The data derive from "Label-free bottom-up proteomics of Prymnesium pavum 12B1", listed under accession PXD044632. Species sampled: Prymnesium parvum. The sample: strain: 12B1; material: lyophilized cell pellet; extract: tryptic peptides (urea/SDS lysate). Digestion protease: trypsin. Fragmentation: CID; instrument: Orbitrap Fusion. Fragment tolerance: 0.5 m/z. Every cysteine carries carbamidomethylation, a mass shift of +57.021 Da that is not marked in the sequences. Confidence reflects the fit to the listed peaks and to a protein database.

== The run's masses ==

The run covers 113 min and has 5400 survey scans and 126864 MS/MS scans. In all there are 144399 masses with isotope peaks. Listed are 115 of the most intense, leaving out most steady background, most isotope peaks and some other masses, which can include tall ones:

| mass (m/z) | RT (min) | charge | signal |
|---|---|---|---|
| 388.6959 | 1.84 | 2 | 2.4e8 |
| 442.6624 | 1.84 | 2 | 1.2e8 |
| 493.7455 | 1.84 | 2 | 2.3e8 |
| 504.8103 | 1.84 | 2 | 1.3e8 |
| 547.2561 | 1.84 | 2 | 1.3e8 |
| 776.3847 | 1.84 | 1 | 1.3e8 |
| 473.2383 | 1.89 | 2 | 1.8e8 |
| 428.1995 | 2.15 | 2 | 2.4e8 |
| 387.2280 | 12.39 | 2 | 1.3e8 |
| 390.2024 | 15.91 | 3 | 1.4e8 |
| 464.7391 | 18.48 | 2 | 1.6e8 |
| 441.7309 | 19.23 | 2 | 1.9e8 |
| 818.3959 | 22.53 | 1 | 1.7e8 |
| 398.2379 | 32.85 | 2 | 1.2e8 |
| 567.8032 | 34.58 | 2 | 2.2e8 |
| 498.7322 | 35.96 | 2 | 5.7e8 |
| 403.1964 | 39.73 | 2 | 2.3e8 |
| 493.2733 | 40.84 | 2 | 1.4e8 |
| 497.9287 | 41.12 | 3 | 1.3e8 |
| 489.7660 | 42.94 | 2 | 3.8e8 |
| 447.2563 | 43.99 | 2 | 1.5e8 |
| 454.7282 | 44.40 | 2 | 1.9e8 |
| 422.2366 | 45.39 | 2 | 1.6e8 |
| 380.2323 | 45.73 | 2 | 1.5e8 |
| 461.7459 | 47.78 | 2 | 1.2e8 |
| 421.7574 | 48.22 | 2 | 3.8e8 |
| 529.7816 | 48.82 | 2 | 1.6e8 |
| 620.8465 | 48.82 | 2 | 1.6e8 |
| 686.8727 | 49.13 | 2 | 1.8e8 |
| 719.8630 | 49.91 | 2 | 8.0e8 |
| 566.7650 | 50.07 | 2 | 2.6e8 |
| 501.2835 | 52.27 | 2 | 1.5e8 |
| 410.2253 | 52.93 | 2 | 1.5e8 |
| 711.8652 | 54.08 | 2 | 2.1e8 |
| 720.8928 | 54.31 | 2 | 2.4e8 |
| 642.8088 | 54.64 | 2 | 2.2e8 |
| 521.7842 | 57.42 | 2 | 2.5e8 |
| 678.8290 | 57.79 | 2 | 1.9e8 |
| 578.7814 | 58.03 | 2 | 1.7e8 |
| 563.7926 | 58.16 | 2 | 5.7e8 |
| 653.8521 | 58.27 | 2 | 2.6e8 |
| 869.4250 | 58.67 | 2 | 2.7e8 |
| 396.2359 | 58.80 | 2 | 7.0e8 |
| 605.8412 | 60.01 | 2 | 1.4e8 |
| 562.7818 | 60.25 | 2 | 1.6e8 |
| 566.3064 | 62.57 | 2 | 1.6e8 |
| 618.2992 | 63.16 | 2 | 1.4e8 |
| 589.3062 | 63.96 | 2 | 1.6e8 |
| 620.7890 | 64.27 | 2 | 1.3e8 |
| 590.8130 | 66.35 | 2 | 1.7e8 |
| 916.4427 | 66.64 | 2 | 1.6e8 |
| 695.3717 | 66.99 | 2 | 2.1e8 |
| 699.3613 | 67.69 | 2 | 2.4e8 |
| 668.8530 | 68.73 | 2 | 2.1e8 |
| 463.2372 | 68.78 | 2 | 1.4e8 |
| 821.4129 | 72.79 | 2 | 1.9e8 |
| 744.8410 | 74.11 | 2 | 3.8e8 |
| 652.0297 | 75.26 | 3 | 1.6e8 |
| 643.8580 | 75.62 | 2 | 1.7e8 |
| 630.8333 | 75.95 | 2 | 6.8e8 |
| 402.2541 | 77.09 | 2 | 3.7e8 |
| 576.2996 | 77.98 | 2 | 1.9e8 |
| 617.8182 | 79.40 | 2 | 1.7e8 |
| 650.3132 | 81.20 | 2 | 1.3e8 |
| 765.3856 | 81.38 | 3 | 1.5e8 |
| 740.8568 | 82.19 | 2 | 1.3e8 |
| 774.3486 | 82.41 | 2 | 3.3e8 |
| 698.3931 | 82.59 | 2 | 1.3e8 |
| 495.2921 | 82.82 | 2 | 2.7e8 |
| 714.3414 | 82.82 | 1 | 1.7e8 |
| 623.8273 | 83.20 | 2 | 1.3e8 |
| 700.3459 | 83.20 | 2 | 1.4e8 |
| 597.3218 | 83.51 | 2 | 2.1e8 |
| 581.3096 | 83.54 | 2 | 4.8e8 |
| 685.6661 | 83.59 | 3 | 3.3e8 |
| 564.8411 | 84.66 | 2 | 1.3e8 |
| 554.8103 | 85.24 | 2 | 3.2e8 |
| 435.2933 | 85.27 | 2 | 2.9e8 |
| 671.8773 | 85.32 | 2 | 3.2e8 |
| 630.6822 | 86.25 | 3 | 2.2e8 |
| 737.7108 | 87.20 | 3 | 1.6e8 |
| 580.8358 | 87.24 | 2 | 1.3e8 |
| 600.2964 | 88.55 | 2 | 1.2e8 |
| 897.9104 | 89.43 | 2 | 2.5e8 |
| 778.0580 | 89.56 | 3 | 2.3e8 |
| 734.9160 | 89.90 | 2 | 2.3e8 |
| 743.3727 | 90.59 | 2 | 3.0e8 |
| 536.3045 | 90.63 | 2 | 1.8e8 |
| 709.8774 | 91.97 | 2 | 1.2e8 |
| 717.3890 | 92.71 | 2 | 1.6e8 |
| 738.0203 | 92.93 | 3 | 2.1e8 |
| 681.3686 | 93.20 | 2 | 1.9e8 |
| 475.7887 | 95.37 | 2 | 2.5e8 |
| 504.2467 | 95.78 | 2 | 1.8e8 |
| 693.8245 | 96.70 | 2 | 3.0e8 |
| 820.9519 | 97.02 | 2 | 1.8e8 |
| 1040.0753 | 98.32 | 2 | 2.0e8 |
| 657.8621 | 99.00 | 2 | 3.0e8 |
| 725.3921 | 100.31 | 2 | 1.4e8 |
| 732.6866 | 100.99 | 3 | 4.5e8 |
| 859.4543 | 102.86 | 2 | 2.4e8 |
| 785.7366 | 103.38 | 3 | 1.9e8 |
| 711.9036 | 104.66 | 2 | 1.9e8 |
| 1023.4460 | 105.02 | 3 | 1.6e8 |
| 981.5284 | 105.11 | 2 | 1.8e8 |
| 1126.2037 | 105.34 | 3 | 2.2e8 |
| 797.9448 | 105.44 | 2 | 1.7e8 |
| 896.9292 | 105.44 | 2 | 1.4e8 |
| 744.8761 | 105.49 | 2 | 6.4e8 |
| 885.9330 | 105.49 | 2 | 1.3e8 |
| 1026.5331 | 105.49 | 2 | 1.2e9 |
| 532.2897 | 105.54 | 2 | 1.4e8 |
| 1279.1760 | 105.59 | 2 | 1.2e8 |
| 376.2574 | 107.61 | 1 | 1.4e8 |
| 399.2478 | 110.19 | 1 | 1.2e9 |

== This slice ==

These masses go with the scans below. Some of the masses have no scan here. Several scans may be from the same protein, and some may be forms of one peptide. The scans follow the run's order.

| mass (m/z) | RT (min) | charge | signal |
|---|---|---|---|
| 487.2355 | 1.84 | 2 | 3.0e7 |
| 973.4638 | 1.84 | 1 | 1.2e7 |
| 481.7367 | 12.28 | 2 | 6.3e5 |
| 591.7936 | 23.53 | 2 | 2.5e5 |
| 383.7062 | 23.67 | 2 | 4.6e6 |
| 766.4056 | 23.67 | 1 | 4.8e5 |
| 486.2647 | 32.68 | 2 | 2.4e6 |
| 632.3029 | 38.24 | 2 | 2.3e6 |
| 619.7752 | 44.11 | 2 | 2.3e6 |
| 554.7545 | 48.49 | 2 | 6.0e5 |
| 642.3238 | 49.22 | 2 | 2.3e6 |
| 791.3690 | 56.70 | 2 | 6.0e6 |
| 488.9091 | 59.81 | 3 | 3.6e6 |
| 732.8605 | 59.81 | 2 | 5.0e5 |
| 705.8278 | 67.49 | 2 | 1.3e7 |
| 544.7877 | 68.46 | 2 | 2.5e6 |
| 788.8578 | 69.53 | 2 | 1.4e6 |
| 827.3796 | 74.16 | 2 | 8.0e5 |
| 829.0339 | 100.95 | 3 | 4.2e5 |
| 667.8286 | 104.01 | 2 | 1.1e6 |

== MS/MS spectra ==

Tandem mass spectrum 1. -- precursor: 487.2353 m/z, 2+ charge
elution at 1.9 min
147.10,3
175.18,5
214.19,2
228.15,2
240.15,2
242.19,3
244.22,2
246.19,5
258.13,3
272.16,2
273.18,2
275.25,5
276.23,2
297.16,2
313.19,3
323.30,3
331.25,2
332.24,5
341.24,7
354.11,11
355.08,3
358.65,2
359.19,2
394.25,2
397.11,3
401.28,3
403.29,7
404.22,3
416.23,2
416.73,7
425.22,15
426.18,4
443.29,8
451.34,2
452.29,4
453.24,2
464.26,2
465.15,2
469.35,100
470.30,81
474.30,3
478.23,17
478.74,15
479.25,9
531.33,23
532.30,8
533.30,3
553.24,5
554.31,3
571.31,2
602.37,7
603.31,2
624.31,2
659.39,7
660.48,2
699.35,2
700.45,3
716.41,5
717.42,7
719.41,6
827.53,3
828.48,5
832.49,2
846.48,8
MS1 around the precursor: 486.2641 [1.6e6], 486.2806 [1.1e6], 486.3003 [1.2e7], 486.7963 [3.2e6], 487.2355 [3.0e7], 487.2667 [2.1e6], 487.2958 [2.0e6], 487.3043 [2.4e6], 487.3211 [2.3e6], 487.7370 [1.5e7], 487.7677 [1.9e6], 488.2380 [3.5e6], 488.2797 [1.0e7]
Call: EGAGGAGAAGGAK 0.99
Source protein: 40S ribosomal protein S26 (AB1Y20_000551, A0AB34K530)
Marked peaks:
y1 147.10
y3 275.25
y4 332.24
y5 403.29
y6 474.30
y7 531.33
y8 602.37
y9 659.39
y10 716.41
b3 258.13
b6 443.29
b8 571.31
b3-H2O 240.15
b4-H2O 297.16
b5-H2O 354.11
b6-H2O 425.22
b8-H2O 553.24
precursor-H2O^2+ 478.23
b5-H2O M+1 355.08
b6-H2O M+1 426.18
y7 M+1 532.30
y8 M+1 603.31
y9 M+1 660.48

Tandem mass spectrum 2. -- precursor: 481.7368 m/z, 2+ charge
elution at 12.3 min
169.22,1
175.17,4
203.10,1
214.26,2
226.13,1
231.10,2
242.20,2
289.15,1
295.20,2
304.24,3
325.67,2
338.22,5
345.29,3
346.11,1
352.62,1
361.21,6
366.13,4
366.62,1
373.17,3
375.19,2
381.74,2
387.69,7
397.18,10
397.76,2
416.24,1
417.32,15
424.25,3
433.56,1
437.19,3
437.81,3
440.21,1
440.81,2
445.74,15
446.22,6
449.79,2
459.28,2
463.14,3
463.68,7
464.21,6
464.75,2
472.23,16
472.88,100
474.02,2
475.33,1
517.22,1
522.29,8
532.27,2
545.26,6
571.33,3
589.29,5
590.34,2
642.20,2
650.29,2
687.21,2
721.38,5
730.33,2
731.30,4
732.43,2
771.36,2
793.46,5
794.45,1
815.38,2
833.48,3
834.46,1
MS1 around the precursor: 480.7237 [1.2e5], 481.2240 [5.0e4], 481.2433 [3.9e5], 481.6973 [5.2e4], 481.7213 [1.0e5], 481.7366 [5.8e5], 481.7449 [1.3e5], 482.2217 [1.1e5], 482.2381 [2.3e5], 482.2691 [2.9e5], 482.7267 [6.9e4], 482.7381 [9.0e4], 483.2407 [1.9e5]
Call: no confident match

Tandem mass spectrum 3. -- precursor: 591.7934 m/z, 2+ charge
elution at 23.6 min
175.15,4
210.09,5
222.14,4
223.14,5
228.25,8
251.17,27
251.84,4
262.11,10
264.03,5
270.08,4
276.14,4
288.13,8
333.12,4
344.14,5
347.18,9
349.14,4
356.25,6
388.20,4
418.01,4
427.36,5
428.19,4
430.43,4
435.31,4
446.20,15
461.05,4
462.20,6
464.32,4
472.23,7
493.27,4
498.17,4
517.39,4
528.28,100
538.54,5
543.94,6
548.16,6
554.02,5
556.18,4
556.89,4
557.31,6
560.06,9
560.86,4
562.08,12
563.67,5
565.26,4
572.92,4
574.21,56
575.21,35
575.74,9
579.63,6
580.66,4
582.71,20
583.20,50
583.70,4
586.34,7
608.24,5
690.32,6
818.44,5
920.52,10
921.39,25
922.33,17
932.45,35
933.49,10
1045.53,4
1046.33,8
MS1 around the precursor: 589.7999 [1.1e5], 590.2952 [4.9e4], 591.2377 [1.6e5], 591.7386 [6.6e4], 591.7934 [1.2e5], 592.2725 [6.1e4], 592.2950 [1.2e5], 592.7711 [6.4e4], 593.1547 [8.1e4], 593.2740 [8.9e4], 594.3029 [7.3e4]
Call: HLNQDLSAER 0.99
Source protein: Cilia- and flagella-associated protein 58 central coiled coil domain-containing protein (AB1Y20_019244, A0AB34JQT7)
Marked peaks:
y1 175.15
y4 462.20
y5^2+ 288.13
y6 690.32
y7 818.44
y8 932.45
y9 1045.53
b2 251.17
b4 493.27
b5 608.24
y5-H2O 557.31
b3-H2O 347.18
a2 223.14
precursor-H2O^2+ 583.20
y8 M+1 933.49

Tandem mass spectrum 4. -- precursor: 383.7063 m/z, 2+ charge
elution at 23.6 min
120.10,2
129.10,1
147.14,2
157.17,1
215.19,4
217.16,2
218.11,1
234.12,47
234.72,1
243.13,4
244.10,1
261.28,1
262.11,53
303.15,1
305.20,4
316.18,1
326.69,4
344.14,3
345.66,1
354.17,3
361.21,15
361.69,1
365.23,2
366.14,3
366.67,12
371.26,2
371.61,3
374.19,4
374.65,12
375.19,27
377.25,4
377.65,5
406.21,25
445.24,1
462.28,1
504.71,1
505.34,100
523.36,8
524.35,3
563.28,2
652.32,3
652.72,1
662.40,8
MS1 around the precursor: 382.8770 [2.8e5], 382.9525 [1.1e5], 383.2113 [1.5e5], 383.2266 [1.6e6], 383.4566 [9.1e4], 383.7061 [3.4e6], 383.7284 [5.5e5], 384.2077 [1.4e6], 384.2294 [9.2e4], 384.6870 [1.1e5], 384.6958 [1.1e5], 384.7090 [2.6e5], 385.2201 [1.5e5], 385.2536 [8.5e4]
Call: NFVTSAK 0.99
Source protein: Uric acid-xanthine permease (AB1Y20_021049, A0AB34JK83)
Marked peaks:
y3 305.20
y4 406.21
y5 505.34
y6 652.32
y6^2+ 326.69
b2 262.11
b3 361.21
b3-NH3 344.14
a2 234.12
precursor-H2O^2+ 374.65

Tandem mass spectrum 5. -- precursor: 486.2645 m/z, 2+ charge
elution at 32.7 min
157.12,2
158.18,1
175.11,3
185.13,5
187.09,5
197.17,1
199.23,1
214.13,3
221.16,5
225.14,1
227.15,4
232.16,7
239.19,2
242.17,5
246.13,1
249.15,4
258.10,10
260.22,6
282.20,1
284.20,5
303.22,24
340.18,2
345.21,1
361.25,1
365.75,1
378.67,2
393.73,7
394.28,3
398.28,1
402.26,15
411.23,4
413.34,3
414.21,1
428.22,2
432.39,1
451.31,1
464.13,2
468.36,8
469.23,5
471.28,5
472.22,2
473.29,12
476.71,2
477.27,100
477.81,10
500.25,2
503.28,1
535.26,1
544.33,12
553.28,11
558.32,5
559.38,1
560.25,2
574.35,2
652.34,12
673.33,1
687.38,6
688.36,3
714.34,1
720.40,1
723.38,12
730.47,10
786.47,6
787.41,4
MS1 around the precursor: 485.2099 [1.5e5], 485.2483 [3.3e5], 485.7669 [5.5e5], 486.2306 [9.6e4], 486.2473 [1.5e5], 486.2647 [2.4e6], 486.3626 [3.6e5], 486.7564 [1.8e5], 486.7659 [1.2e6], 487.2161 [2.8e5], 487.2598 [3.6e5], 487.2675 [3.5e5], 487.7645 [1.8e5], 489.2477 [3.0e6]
Call: QLGEAAVAGR 0.99
Source protein: Uncharacterized protein (AB1Y20_018625, A0AB34JNS2)
Marked peaks:
y1 175.11
y2 232.16
y3 303.22
y4 402.26
y5 473.29
y6 544.33
y8 730.47
b2 242.17
y1-H2O 157.12
b4-NH3 411.23
b6-NH3 553.28
b7-NH3 652.34
b8-NH3 723.38
a5 471.28
precursor-H2O^2+ 477.27

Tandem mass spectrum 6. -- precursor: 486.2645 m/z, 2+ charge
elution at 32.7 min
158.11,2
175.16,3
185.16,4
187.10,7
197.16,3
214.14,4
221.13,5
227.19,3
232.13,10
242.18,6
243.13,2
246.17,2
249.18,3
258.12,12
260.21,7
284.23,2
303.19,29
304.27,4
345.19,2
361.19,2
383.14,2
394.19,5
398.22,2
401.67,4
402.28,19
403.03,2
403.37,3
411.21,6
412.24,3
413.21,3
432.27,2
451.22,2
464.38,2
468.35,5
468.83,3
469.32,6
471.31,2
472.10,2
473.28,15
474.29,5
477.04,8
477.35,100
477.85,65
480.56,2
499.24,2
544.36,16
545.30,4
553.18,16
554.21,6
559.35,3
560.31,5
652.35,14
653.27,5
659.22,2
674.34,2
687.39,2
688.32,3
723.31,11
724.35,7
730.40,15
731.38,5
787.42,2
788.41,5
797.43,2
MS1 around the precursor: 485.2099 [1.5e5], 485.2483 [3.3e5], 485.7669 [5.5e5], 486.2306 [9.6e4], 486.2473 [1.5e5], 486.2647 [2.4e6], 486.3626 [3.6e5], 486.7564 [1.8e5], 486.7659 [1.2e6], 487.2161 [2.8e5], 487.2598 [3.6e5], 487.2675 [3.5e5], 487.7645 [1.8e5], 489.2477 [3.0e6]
Same precursor as scan 5 and at about the same time. The peaks in common include scan 5's b2, y1, y2, y3, y4, y5, y6 and y8.
Call: QLGEAAVAGR 0.95
Source protein: Uncharacterized protein (AB1Y20_018625, A0AB34JNS2)
Marked peaks:
y1 175.16
y2 232.13
y3 303.19
y4 402.28
y5 473.28
y6 544.36
y8 730.40
b2 242.18
b5 499.24
b9 797.43
b4-NH3 411.21
b6-NH3 553.18
b7-NH3 652.35
b8-NH3 723.31
precursor-H2O^2+ 477.35
y5 M+1 474.29
y6 M+1 545.30
b6-NH3 M+1 554.21
b7-NH3 M+1 653.27
y8 M+1 731.38

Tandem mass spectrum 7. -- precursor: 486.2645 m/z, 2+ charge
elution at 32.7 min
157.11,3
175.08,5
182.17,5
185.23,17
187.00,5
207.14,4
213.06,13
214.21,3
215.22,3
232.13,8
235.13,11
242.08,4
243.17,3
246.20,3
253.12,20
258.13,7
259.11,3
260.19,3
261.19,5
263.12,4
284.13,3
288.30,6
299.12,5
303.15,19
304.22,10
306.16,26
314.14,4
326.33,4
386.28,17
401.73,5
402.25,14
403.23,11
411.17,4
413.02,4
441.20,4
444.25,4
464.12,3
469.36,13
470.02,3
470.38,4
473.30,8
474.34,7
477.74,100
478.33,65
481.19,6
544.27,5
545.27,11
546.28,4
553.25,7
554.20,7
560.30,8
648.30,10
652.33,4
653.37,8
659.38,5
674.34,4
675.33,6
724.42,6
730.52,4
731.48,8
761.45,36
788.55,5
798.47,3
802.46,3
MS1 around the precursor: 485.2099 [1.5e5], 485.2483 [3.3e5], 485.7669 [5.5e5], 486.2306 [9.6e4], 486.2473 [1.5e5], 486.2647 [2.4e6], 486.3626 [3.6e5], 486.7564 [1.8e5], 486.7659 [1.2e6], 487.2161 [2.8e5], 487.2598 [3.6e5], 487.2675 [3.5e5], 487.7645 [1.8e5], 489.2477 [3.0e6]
Same precursor as scan 5 and at about the same time. Shared peaks include scan 5's b2, y1, y2, y3, y4, y5, y6 and y8.
Call: QLGEAAVAGR 0.99
Source protein: Uncharacterized protein (AB1Y20_018625, A0AB34JNS2)
Marked peaks:
y1 175.08
y2 232.13
y3 303.15
y4 402.25
y5 473.30
y6 544.27
y8 730.52
b2 242.08
b3 299.12
y1-H2O 157.11
b4-NH3 411.17
b5-H2O 481.19
b6-NH3 553.25
b7-NH3 652.33
precursor-H2O^2+ 477.74

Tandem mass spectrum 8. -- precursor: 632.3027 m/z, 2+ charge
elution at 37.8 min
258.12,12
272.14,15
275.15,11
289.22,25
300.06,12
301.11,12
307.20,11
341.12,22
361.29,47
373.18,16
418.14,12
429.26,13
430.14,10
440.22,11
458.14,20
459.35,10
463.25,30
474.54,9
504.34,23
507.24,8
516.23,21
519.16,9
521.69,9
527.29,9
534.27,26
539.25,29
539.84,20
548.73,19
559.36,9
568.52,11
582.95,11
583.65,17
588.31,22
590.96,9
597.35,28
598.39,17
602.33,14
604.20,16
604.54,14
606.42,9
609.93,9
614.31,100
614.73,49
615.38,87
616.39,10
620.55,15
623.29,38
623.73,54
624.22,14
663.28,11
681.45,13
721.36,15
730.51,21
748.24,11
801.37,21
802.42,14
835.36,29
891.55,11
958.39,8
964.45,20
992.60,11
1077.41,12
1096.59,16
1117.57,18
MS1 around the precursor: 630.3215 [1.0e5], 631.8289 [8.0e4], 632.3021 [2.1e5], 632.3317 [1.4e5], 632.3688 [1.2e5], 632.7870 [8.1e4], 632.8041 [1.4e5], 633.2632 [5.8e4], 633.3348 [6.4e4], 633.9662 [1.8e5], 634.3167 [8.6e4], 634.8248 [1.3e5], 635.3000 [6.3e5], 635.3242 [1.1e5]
Call: GELESDVASTQK 0.99
Source protein: Cilia- and flagella-associated protein 58 central coiled coil domain-containing protein (AB1Y20_019244, A0AB34JQT7)
Marked peaks:
y2 275.15
y4 463.25
y5 534.27
y7 748.24
y8 835.36
y9 964.45
y10 1077.41
y10^2+ 539.25
b3 300.06
b4 429.26
b5 516.23
b8 801.37
b11 1117.57
y2-NH3 258.12
a3 272.14
precursor-H2O^2+ 623.73
b8 M+1 802.42

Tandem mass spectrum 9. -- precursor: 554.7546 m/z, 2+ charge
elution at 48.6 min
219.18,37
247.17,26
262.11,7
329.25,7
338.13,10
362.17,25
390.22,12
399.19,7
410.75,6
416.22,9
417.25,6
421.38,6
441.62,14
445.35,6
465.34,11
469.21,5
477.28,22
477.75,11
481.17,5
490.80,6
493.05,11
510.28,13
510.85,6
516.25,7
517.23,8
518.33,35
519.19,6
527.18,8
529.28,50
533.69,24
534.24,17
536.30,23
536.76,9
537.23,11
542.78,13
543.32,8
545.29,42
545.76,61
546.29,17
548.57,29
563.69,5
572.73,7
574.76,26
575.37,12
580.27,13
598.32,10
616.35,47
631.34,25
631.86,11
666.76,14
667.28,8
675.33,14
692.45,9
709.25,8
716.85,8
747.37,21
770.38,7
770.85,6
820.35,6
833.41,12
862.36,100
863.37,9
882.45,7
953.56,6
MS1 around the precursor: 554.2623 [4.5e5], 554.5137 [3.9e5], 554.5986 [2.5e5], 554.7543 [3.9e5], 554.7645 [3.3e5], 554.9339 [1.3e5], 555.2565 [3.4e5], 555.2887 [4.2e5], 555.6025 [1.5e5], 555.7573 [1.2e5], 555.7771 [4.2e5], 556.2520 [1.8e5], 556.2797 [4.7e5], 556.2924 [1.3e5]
Call: FVDMSPEQR 0.99
Source protein: Uncharacterized protein (AB1Y20_018625, A0AB34JNS2)
Marked peaks:
y4 529.28
y5 616.35
y6 747.37
y7 862.36
y8^2+ 481.17
b2 247.17
b3 362.17
b5 580.27
y5-H2O 598.32
a2 219.18
precursor-H2O^2+ 545.76
y7 M+1 863.37

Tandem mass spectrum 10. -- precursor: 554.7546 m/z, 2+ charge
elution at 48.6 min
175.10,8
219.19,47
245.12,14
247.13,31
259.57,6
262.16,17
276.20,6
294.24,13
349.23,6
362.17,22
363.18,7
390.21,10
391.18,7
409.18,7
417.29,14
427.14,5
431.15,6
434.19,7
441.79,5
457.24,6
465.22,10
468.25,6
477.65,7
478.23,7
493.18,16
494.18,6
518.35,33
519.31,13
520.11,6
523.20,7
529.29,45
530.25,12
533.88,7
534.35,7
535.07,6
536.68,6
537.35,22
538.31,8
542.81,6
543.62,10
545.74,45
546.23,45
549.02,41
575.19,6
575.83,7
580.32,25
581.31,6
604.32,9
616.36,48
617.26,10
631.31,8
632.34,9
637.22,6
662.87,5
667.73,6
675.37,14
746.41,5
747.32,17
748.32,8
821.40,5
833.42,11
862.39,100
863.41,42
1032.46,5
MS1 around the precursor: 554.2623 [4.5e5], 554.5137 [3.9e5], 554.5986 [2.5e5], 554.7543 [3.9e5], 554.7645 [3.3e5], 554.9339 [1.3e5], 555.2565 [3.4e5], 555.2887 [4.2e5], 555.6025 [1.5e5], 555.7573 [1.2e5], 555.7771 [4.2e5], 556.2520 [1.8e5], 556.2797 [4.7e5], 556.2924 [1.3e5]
The same precursor as scan 9 and at about the same time. Recurring here: that scan's b2, b3, b5, y4, y5, y6 and y7.
Call: FVDMSPEQR 0.99
Source protein: Uncharacterized protein (AB1Y20_018625, A0AB34JNS2)
Marked peaks:
y1 175.10
y4 529.29
y5 616.36
y6 747.32
y7 862.39
b2 247.13
b3 362.17
b4 493.18
b5 580.32
a2 219.19
a4 465.22
precursor-H2O^2+ 545.74
b3 M+1 363.18
b4 M+1 494.18
y4 M+1 530.25
b5 M+1 581.31
y5 M+1 617.26
y6 M+1 748.32
y7 M+1 863.41

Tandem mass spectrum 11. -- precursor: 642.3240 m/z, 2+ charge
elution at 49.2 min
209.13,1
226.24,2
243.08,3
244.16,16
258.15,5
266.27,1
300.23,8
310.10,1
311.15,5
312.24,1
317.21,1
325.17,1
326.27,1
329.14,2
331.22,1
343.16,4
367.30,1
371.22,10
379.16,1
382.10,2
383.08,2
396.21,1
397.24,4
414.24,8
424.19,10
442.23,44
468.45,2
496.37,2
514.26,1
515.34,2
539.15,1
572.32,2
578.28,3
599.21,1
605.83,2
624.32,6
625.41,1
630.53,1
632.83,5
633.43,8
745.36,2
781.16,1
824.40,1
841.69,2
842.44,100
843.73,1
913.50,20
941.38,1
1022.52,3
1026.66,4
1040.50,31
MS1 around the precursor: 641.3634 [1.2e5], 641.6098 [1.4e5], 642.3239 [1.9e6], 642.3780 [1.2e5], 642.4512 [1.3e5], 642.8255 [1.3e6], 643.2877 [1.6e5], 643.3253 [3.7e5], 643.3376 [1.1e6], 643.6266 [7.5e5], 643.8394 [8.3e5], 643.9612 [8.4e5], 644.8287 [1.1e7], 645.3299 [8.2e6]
Call: AGELAPDDTAVPK 0.99
Source protein: Uncharacterized protein (AB1Y20_018625, A0AB34JNS2)
Marked peaks:
y2 244.16
y5 515.34
y7 745.36
y8 842.44
y9 913.50
y10 1026.66
y11^2+ 578.28
b3 258.15
b4 371.22
b5 442.23
b11 1040.50
y4-NH3 397.24
b5-H2O 424.19
b11-H2O 1022.52
precursor-H2O^2+ 633.43

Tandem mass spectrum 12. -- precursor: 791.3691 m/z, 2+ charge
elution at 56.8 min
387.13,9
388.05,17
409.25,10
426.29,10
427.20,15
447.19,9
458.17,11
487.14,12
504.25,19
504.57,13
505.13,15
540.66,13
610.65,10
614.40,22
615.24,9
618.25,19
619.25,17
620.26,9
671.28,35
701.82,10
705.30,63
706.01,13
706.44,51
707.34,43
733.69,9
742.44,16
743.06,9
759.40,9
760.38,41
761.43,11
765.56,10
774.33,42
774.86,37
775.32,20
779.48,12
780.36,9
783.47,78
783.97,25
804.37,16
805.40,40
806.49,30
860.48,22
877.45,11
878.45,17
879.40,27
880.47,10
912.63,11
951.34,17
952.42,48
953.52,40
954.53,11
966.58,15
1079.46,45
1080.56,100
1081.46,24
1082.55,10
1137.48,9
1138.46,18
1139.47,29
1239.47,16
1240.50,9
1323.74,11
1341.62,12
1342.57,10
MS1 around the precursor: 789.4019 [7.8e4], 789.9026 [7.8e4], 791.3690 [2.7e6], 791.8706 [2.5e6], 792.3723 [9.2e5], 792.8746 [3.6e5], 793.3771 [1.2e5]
Call: EITTGEFVSNGGEGGK 0.99
Source protein: Uric acid-xanthine permease (AB1Y20_021049, A0AB34JK83)
Marked peaks:
y5 447.19
y6 504.25
y7 618.25
y8 705.30
y9 804.37
y10 951.34
y11 1080.56
y12 1137.48
b8 877.45
b4-H2O 427.20
b7-H2O 760.38
b7-H2O M+1 761.43
y11 M+1 1081.46

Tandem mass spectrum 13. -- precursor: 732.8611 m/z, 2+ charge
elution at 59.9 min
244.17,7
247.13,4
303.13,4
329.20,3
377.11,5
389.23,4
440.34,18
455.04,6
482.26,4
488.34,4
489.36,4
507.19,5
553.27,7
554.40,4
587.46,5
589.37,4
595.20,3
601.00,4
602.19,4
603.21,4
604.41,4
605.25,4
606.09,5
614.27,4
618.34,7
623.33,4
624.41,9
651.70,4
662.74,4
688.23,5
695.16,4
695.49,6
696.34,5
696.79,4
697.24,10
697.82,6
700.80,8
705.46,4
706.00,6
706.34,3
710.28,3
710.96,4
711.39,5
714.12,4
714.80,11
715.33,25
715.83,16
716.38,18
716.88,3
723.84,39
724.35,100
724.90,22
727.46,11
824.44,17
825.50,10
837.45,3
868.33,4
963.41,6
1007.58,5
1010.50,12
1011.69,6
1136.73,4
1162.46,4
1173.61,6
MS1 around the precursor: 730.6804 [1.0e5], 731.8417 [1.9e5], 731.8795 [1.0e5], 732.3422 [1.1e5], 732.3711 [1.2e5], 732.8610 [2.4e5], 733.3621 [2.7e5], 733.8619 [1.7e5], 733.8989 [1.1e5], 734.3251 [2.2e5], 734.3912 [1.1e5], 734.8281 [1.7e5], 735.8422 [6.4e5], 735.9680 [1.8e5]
Call: QYYSVEAAIHQR 0.99
Source protein: 40S ribosomal protein S26 (AB1Y20_000551, A0AB34K530)
Marked peaks:
y2 303.13
y3 440.34
y4 553.27
y5 624.41
y6 695.49
y7 824.44
y9 1010.50
y10 1173.61
b10 1162.46
b5-H2O 623.33
b9-H2O 1007.58
precursor-H2O^2+ 724.35
y7 M+1 825.50
y9 M+1 1011.69

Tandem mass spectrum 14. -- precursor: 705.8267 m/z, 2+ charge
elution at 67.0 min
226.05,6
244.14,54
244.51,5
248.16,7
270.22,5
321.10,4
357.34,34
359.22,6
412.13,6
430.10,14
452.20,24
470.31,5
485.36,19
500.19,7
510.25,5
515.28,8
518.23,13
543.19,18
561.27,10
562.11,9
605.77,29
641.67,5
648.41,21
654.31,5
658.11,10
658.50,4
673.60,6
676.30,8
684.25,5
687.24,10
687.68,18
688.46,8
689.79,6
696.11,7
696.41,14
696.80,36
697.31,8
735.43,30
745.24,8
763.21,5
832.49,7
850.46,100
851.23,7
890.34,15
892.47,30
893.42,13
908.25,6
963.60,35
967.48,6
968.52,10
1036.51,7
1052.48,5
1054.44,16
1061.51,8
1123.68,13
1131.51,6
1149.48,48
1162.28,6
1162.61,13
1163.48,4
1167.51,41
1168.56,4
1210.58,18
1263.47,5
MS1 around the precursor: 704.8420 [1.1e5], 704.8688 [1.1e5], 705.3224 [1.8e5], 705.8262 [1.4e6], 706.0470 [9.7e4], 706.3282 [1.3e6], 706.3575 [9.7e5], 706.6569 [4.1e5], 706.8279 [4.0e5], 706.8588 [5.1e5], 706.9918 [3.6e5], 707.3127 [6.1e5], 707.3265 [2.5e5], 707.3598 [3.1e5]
Call: EASCIDSYQLPK 0.99
Source protein: 40S ribosomal protein S26 (AB1Y20_000551, A0AB34K530)
Marked peaks:
y2 244.14
y3 357.34
y4 485.36
y5 648.41
y6 735.43
y7 850.46
y8 963.60
y9 1123.68
y10 1210.58
y10^2+ 605.77
b5 561.27
b6 676.30
b7 763.21
b9 1054.44
b10 1167.51
y7-H2O 832.49
b3-H2O 270.22
b4-H2O 430.10
b5-H2O 543.19
b7-H2O 745.24
b9-H2O 1036.51
b10-H2O 1149.48
precursor-H2O^2+ 696.80
b10 M+1 1168.56

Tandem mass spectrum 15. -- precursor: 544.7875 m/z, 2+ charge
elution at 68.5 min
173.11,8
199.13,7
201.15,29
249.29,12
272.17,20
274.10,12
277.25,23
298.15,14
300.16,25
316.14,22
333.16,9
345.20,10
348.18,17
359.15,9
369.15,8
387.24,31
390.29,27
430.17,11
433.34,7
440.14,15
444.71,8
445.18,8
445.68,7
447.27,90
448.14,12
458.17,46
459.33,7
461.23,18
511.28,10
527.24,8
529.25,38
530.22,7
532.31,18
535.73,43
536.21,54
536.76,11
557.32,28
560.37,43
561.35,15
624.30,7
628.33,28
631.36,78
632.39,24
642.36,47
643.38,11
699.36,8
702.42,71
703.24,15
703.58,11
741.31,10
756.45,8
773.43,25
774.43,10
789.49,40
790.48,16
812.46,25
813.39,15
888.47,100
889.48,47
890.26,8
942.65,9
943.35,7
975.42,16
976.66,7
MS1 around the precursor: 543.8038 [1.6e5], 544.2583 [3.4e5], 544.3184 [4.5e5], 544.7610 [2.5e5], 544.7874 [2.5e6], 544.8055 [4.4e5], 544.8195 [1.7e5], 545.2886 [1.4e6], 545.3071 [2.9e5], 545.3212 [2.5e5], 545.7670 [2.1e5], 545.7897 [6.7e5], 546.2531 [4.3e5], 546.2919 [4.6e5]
Call: LSDAAAIGGWK 0.99
Source protein: Uncharacterized protein (AB1Y20_018625, A0AB34JNS2)
Marked peaks:
y2 333.16
y3 390.29
y4 447.27
y5 560.37
y6 631.36
y7 702.42
y8 773.43
y9 888.47
y9^2+ 444.71
y10 975.42
b2 201.15
b3 316.14
b4 387.24
b5 458.17
b6 529.25
b7 642.36
b8 699.36
b9 756.45
b3-H2O 298.15
b4-H2O 369.15
b5-H2O 440.14
b6-H2O 511.28
b7-H2O 624.30
a2 173.11
a4 359.15
precursor-H2O^2+ 536.21
y4 M+1 448.14
b5 M+1 459.33
b6 M+1 530.22
y5 M+1 561.35
y6 M+1 632.39
b7 M+1 643.38
y7 M+1 703.24
y8 M+1 774.43
y9 M+1 889.48

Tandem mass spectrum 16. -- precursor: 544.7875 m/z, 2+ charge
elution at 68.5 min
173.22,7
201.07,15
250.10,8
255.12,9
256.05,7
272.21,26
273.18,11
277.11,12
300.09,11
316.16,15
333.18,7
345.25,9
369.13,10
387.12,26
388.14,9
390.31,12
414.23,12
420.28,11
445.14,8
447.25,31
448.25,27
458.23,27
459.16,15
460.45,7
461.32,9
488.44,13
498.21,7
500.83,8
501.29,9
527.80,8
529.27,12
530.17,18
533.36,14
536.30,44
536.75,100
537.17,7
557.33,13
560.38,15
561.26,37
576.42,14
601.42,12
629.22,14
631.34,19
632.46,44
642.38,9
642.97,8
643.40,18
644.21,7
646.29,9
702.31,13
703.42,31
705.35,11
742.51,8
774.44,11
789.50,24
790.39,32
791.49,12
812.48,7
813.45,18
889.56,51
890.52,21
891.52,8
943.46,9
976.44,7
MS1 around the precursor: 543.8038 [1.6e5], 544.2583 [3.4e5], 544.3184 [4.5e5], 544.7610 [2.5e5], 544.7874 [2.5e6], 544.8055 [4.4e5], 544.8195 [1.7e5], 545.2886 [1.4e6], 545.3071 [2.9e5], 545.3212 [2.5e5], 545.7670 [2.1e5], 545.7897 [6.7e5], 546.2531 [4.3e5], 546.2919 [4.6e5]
The same precursor as scan 15 and at about the same time. Recurring here: scan 15's b6, b7, y2, y3, y4, y5, y6 and y7.
Call: LSDAAAIGGWK 0.99
Source protein: Uncharacterized protein (AB1Y20_018625, A0AB34JNS2)
Marked peaks:
y2 333.18
y3 390.31
y4 447.25
y5 560.38
y6 631.34
y7 702.31
y10^2+ 488.44
b2 201.07
b3 316.16
b4 387.12
b5 458.23
b6 529.27
b7 642.38
b4-H2O 369.13
a2 173.22
a6 501.29
precursor-NH3^2+ 536.75
b4 M+1 388.14

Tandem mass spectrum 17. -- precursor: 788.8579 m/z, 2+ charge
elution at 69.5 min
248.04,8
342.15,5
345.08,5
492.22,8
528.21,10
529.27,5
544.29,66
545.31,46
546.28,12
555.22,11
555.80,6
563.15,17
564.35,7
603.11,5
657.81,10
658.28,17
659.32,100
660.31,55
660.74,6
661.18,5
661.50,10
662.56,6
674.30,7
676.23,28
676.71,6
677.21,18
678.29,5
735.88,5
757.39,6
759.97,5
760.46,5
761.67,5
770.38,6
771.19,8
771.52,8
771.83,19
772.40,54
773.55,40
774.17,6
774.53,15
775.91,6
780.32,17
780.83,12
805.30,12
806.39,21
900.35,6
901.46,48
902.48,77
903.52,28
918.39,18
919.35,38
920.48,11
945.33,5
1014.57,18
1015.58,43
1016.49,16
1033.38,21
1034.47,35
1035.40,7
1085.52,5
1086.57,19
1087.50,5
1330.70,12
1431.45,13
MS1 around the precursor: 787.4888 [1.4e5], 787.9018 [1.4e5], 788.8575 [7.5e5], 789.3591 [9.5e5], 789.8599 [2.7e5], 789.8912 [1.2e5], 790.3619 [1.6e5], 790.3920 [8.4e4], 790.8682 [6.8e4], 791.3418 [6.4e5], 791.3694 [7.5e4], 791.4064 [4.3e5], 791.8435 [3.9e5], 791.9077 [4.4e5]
Call: SCDEALELDPNSVK 0.99
Source protein: Uncharacterized protein (AB1Y20_018625, A0AB34JNS2)
Marked peaks:
y5 544.29
y6 659.32
y7 772.40
y8 901.46
y9 1014.57
y10 1085.52
b2 248.04
b4 492.22
b5 563.15
b6 676.23
b7 805.30
b8 918.39
b9 1033.38
b3-H2O 345.08
b6-H2O 658.28
b8-H2O 900.35
precursor-NH3^2+ 780.83
b5 M+1 564.35
y6 M+1 660.31

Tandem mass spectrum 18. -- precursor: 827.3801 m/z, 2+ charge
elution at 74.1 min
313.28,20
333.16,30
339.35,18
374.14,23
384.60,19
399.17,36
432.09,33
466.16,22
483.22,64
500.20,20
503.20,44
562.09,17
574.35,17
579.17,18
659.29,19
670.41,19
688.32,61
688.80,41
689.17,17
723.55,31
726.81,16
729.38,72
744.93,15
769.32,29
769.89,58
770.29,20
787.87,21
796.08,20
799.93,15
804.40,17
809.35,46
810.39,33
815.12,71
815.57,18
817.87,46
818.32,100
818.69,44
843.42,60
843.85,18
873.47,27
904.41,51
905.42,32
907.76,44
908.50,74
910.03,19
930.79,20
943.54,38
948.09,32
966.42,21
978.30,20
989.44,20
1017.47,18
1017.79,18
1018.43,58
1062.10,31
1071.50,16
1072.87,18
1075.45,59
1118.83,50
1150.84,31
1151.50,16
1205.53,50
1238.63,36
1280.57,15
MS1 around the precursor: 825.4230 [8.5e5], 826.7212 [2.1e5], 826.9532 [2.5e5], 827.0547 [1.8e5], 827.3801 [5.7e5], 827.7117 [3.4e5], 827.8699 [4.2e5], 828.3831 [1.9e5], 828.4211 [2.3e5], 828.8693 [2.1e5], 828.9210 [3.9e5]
Call: QDGDYSDDVNIVSVK 0.90
Source protein: EndoU domain-containing protein (AB1Y20_006357, A0AB34J234)
Marked peaks:
y3 333.16
y4 432.09
y6 659.29
y8 873.47
y10 1075.45
y11 1238.63
b5 579.17
b5-NH3 562.09
b9-NH3 978.30
precursor-H2O^2+ 818.32

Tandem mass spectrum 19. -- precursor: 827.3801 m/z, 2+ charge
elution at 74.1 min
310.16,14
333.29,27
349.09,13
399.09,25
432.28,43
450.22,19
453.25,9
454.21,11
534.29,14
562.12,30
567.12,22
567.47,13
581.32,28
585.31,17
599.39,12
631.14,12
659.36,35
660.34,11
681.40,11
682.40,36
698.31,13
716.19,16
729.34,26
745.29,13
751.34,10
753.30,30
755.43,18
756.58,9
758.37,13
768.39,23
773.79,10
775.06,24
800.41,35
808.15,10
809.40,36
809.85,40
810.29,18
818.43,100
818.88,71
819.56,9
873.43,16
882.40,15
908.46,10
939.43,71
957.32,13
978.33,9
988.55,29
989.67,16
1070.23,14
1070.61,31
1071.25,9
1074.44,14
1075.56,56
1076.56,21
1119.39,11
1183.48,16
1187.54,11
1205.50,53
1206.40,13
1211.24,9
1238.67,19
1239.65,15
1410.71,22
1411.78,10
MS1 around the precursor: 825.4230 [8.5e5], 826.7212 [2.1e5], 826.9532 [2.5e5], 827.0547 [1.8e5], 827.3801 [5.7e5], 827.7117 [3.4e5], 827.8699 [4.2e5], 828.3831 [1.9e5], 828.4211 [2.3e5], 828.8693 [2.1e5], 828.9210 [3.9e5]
Same precursor as scan 18 and at about the same time. Recurring here: that scan's y3, y4, y6, y8, y10 and y11.
Call: QDGDYSDDVNIVSVK 0.99
Source protein: EndoU domain-containing protein (AB1Y20_006357, A0AB34J234)
Marked peaks:
y3 333.29
y4 432.28
y6 659.36
y7 758.37
y8 873.43
y9 988.55
y10 1075.56
y11 1238.67
y13 1410.71
b4-NH3 399.09
b5-NH3 562.12
b9-NH3 978.33
b11-NH3 1205.50
precursor-H2O^2+ 818.43
y6 M+1 660.34
y9 M+1 989.67
y10 M+1 1076.56
b11-NH3 M+1 1206.40
y11 M+1 1239.65
y13 M+1 1411.78

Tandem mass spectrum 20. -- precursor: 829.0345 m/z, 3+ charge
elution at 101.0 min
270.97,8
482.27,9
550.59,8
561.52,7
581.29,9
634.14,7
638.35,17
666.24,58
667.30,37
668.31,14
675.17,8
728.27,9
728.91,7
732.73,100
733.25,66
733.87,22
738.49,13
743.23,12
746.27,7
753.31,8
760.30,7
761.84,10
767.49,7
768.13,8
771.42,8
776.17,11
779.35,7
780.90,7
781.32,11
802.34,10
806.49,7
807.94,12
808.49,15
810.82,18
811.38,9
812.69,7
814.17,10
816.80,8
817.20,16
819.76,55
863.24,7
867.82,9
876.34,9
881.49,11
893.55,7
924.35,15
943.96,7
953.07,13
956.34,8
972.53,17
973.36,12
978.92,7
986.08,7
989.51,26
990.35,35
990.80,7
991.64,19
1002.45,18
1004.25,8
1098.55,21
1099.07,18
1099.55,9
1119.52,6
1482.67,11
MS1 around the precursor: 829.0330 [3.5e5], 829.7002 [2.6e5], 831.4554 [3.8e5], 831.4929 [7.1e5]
Call: [+42.0106]-AEVKEEEM[+15.9949]QPEDGFGLGVCFR 0.90
Source protein: Uric acid-xanthine permease (AB1Y20_021049, A0AB34JK83)
Marked peaks:
y3 482.27
y4 581.29
y5 638.35
y7 808.49
b8 1004.25
b15^2+ 867.82
b16^2+ 924.35
b17^2+ 953.07
b18^2+ 1002.45
b6 or b12-H2O^2+ 728.27
y6-H2O or y13-NH3^2+ 733.25

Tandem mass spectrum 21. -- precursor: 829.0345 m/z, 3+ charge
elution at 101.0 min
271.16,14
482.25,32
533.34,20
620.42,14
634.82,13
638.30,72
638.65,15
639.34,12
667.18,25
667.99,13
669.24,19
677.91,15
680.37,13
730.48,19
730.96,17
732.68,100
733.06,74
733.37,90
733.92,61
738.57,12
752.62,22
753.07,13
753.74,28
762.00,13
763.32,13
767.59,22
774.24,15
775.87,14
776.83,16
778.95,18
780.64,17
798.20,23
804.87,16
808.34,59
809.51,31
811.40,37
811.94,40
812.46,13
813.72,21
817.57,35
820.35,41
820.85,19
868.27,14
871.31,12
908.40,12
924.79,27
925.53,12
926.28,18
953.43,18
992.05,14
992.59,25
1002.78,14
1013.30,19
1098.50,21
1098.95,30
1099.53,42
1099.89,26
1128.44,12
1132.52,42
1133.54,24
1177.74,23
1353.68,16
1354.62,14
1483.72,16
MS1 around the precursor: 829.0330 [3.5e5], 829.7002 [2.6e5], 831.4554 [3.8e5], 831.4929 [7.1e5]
The same precursor as scan 20 and at about the same time. The peaks in common include that scan's b15^2+, b16^2+, b18^2+, y3, y5 and y7.
Call: [+42.0106]-AEVKEEEM[+15.9949]QPEDGFGLGVCFR 0.90
Source protein: Uric acid-xanthine permease (AB1Y20_021049, A0AB34JK83)
Marked peaks:
y3 482.25
y5 638.30
y7 808.34
y12 1353.68
b9 1132.52
b15^2+ 868.27
b16^2+ 924.79
b18^2+ 1002.78
y6-H2O 733.37
y7 M+1 809.51
b9 M+1 1133.54
y12 M+1 1354.62

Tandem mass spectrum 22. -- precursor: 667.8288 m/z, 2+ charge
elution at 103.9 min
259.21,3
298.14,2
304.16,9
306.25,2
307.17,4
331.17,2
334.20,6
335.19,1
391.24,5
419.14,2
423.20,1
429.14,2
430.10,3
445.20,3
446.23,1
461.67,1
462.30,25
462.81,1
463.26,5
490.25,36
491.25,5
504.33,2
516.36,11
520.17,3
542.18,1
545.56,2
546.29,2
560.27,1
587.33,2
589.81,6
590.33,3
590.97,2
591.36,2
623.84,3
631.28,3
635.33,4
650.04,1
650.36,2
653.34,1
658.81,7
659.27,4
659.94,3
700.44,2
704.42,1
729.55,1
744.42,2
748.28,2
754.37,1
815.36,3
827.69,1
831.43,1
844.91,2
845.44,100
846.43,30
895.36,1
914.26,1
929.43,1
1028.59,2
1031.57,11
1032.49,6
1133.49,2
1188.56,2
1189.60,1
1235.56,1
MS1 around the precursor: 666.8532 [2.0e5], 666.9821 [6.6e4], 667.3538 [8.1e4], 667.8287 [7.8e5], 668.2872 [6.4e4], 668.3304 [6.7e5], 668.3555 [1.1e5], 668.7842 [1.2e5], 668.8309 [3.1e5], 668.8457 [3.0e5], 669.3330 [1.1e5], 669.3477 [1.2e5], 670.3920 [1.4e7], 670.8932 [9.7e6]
Call: VGFWPLDNVCK 0.99
Source protein: Uric acid-xanthine permease (AB1Y20_021049, A0AB34JK83)
Marked peaks:
y2 307.17
y4 520.17
y5 635.33
y7 845.44
y8 1031.57
y8^2+ 516.36
y9^2+ 589.81
b3 304.16
b4 490.25
b5 587.33
b6 700.44
b7 815.36
a4 462.30
precursor-H2O^2+ 658.81
b4 M+1 491.25
y7 M+1 846.43
y8 M+1 1032.49

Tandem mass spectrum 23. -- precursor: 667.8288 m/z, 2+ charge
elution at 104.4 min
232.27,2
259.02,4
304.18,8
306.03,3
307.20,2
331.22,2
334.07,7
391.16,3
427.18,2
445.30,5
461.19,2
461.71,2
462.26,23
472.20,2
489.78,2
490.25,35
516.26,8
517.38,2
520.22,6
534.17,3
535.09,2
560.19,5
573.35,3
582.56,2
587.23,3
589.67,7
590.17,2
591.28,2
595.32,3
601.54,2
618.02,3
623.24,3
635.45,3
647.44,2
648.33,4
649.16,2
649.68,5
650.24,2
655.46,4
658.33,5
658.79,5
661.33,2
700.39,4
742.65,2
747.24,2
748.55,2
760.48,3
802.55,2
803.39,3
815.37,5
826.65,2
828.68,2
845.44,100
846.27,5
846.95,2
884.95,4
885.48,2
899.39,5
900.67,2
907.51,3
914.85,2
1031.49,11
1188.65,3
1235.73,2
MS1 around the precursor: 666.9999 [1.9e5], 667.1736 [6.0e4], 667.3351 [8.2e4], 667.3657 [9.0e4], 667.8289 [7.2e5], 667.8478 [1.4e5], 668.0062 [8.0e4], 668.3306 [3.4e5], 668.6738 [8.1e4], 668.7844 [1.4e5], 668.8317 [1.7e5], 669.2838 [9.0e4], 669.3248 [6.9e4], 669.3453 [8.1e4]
The same precursor as scan 22. The peaks in common include that scan's b4, b5, b6, b7, y4, y7, y8 and y8^2+.
Call: VGFWPLDNVCK 0.99
Source protein: Uric acid-xanthine permease (AB1Y20_021049, A0AB34JK83)
Marked peaks:
y4 520.22
y7 845.44
y8 1031.49
y8^2+ 516.26
y10 1235.73
b3 304.18
b4 490.25
b5 587.23
b6 700.39
b7 815.37
b10 1188.65
b4-H2O 472.20
a4 462.26
precursor-H2O^2+ 658.79
y7 M+1 846.27

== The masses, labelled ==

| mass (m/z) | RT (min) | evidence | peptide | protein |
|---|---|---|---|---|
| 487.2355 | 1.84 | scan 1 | EGAGGAGAAGGAK | 40S ribosomal protein S26 (A0AB34K530) |
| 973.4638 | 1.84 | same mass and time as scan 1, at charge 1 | EGAGGAGAAGGAK | 40S ribosomal protein S26 (A0AB34K530) |
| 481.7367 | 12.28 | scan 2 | not assigned | - |
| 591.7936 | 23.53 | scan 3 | HLNQDLSAER | Cilia- and flagella-associated protein 58 central coiled coil domain-containing protein (A0AB34JQT7) |
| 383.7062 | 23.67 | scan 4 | NFVTSAK | Uric acid-xanthine permease (A0AB34JK83) |
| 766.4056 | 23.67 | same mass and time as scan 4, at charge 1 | NFVTSAK | Uric acid-xanthine permease (A0AB34JK83) |
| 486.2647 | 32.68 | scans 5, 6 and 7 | QLGEAAVAGR | Uncharacterized protein (A0AB34JNS2) |
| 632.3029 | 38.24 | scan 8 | GELESDVASTQK | Cilia- and flagella-associated protein 58 central coiled coil domain-containing protein (A0AB34JQT7) |
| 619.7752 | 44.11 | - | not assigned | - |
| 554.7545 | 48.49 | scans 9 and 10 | FVDMSPEQR | Uncharacterized protein (A0AB34JNS2) |
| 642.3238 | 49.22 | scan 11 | AGELAPDDTAVPK | Uncharacterized protein (A0AB34JNS2) |
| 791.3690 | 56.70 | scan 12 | EITTGEFVSNGGEGGK | Uric acid-xanthine permease (A0AB34JK83) |
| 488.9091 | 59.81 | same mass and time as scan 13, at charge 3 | QYYSVEAAIHQR | 40S ribosomal protein S26 (A0AB34K530) |
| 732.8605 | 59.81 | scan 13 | QYYSVEAAIHQR | 40S ribosomal protein S26 (A0AB34K530) |
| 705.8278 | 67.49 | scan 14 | EASCIDSYQLPK | 40S ribosomal protein S26 (A0AB34K530) |
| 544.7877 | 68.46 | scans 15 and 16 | LSDAAAIGGWK | Uncharacterized protein (A0AB34JNS2) |
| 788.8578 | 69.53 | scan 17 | SCDEALELDPNSVK | Uncharacterized protein (A0AB34JNS2) |
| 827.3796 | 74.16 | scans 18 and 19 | QDGDYSDDVNIVSVK | EndoU domain-containing protein (A0AB34J234) |
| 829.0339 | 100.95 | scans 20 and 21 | [+42.0106]-AEVKEEEM[+15.9949]QPEDGFGLGVCFR | Uric acid-xanthine permease (A0AB34JK83) |
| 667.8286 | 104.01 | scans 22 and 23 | VGFWPLDNVCK | Uric acid-xanthine permease (A0AB34JK83) |

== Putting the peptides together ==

- Scans 1, 13 and 14: 3 peptides of 40S ribosomal protein S26 (AB1Y20_000551, A0AB34K530). These scans cover residues 87-98, 103-114 and 140-152 of its 152 residues.
- Scans 3 and 8: 2 peptides of Cilia- and flagella-associated protein 58 central coiled coil domain-containing protein (AB1Y20_019244, A0AB34JQT7). These scans cover residues 62-71 and 124-135 of its 918 residues.
- Scans 4, 12, 20, 21, 22 and 23: 4 peptides of Uric acid-xanthine permease (AB1Y20_021049, A0AB34JK83). These scans cover residues 2-22, 157-172, 331-337 and 538-548 of its 679 residues.
- Scans 5, 6, 7, 9, 10, 11, 15, 16 and 17: 5 peptides of Uncharacterized protein (AB1Y20_018625, A0AB34JNS2). These scans cover residues 44-53, 153-163, 594-602, 636-649 and 674-686 of its 734 residues.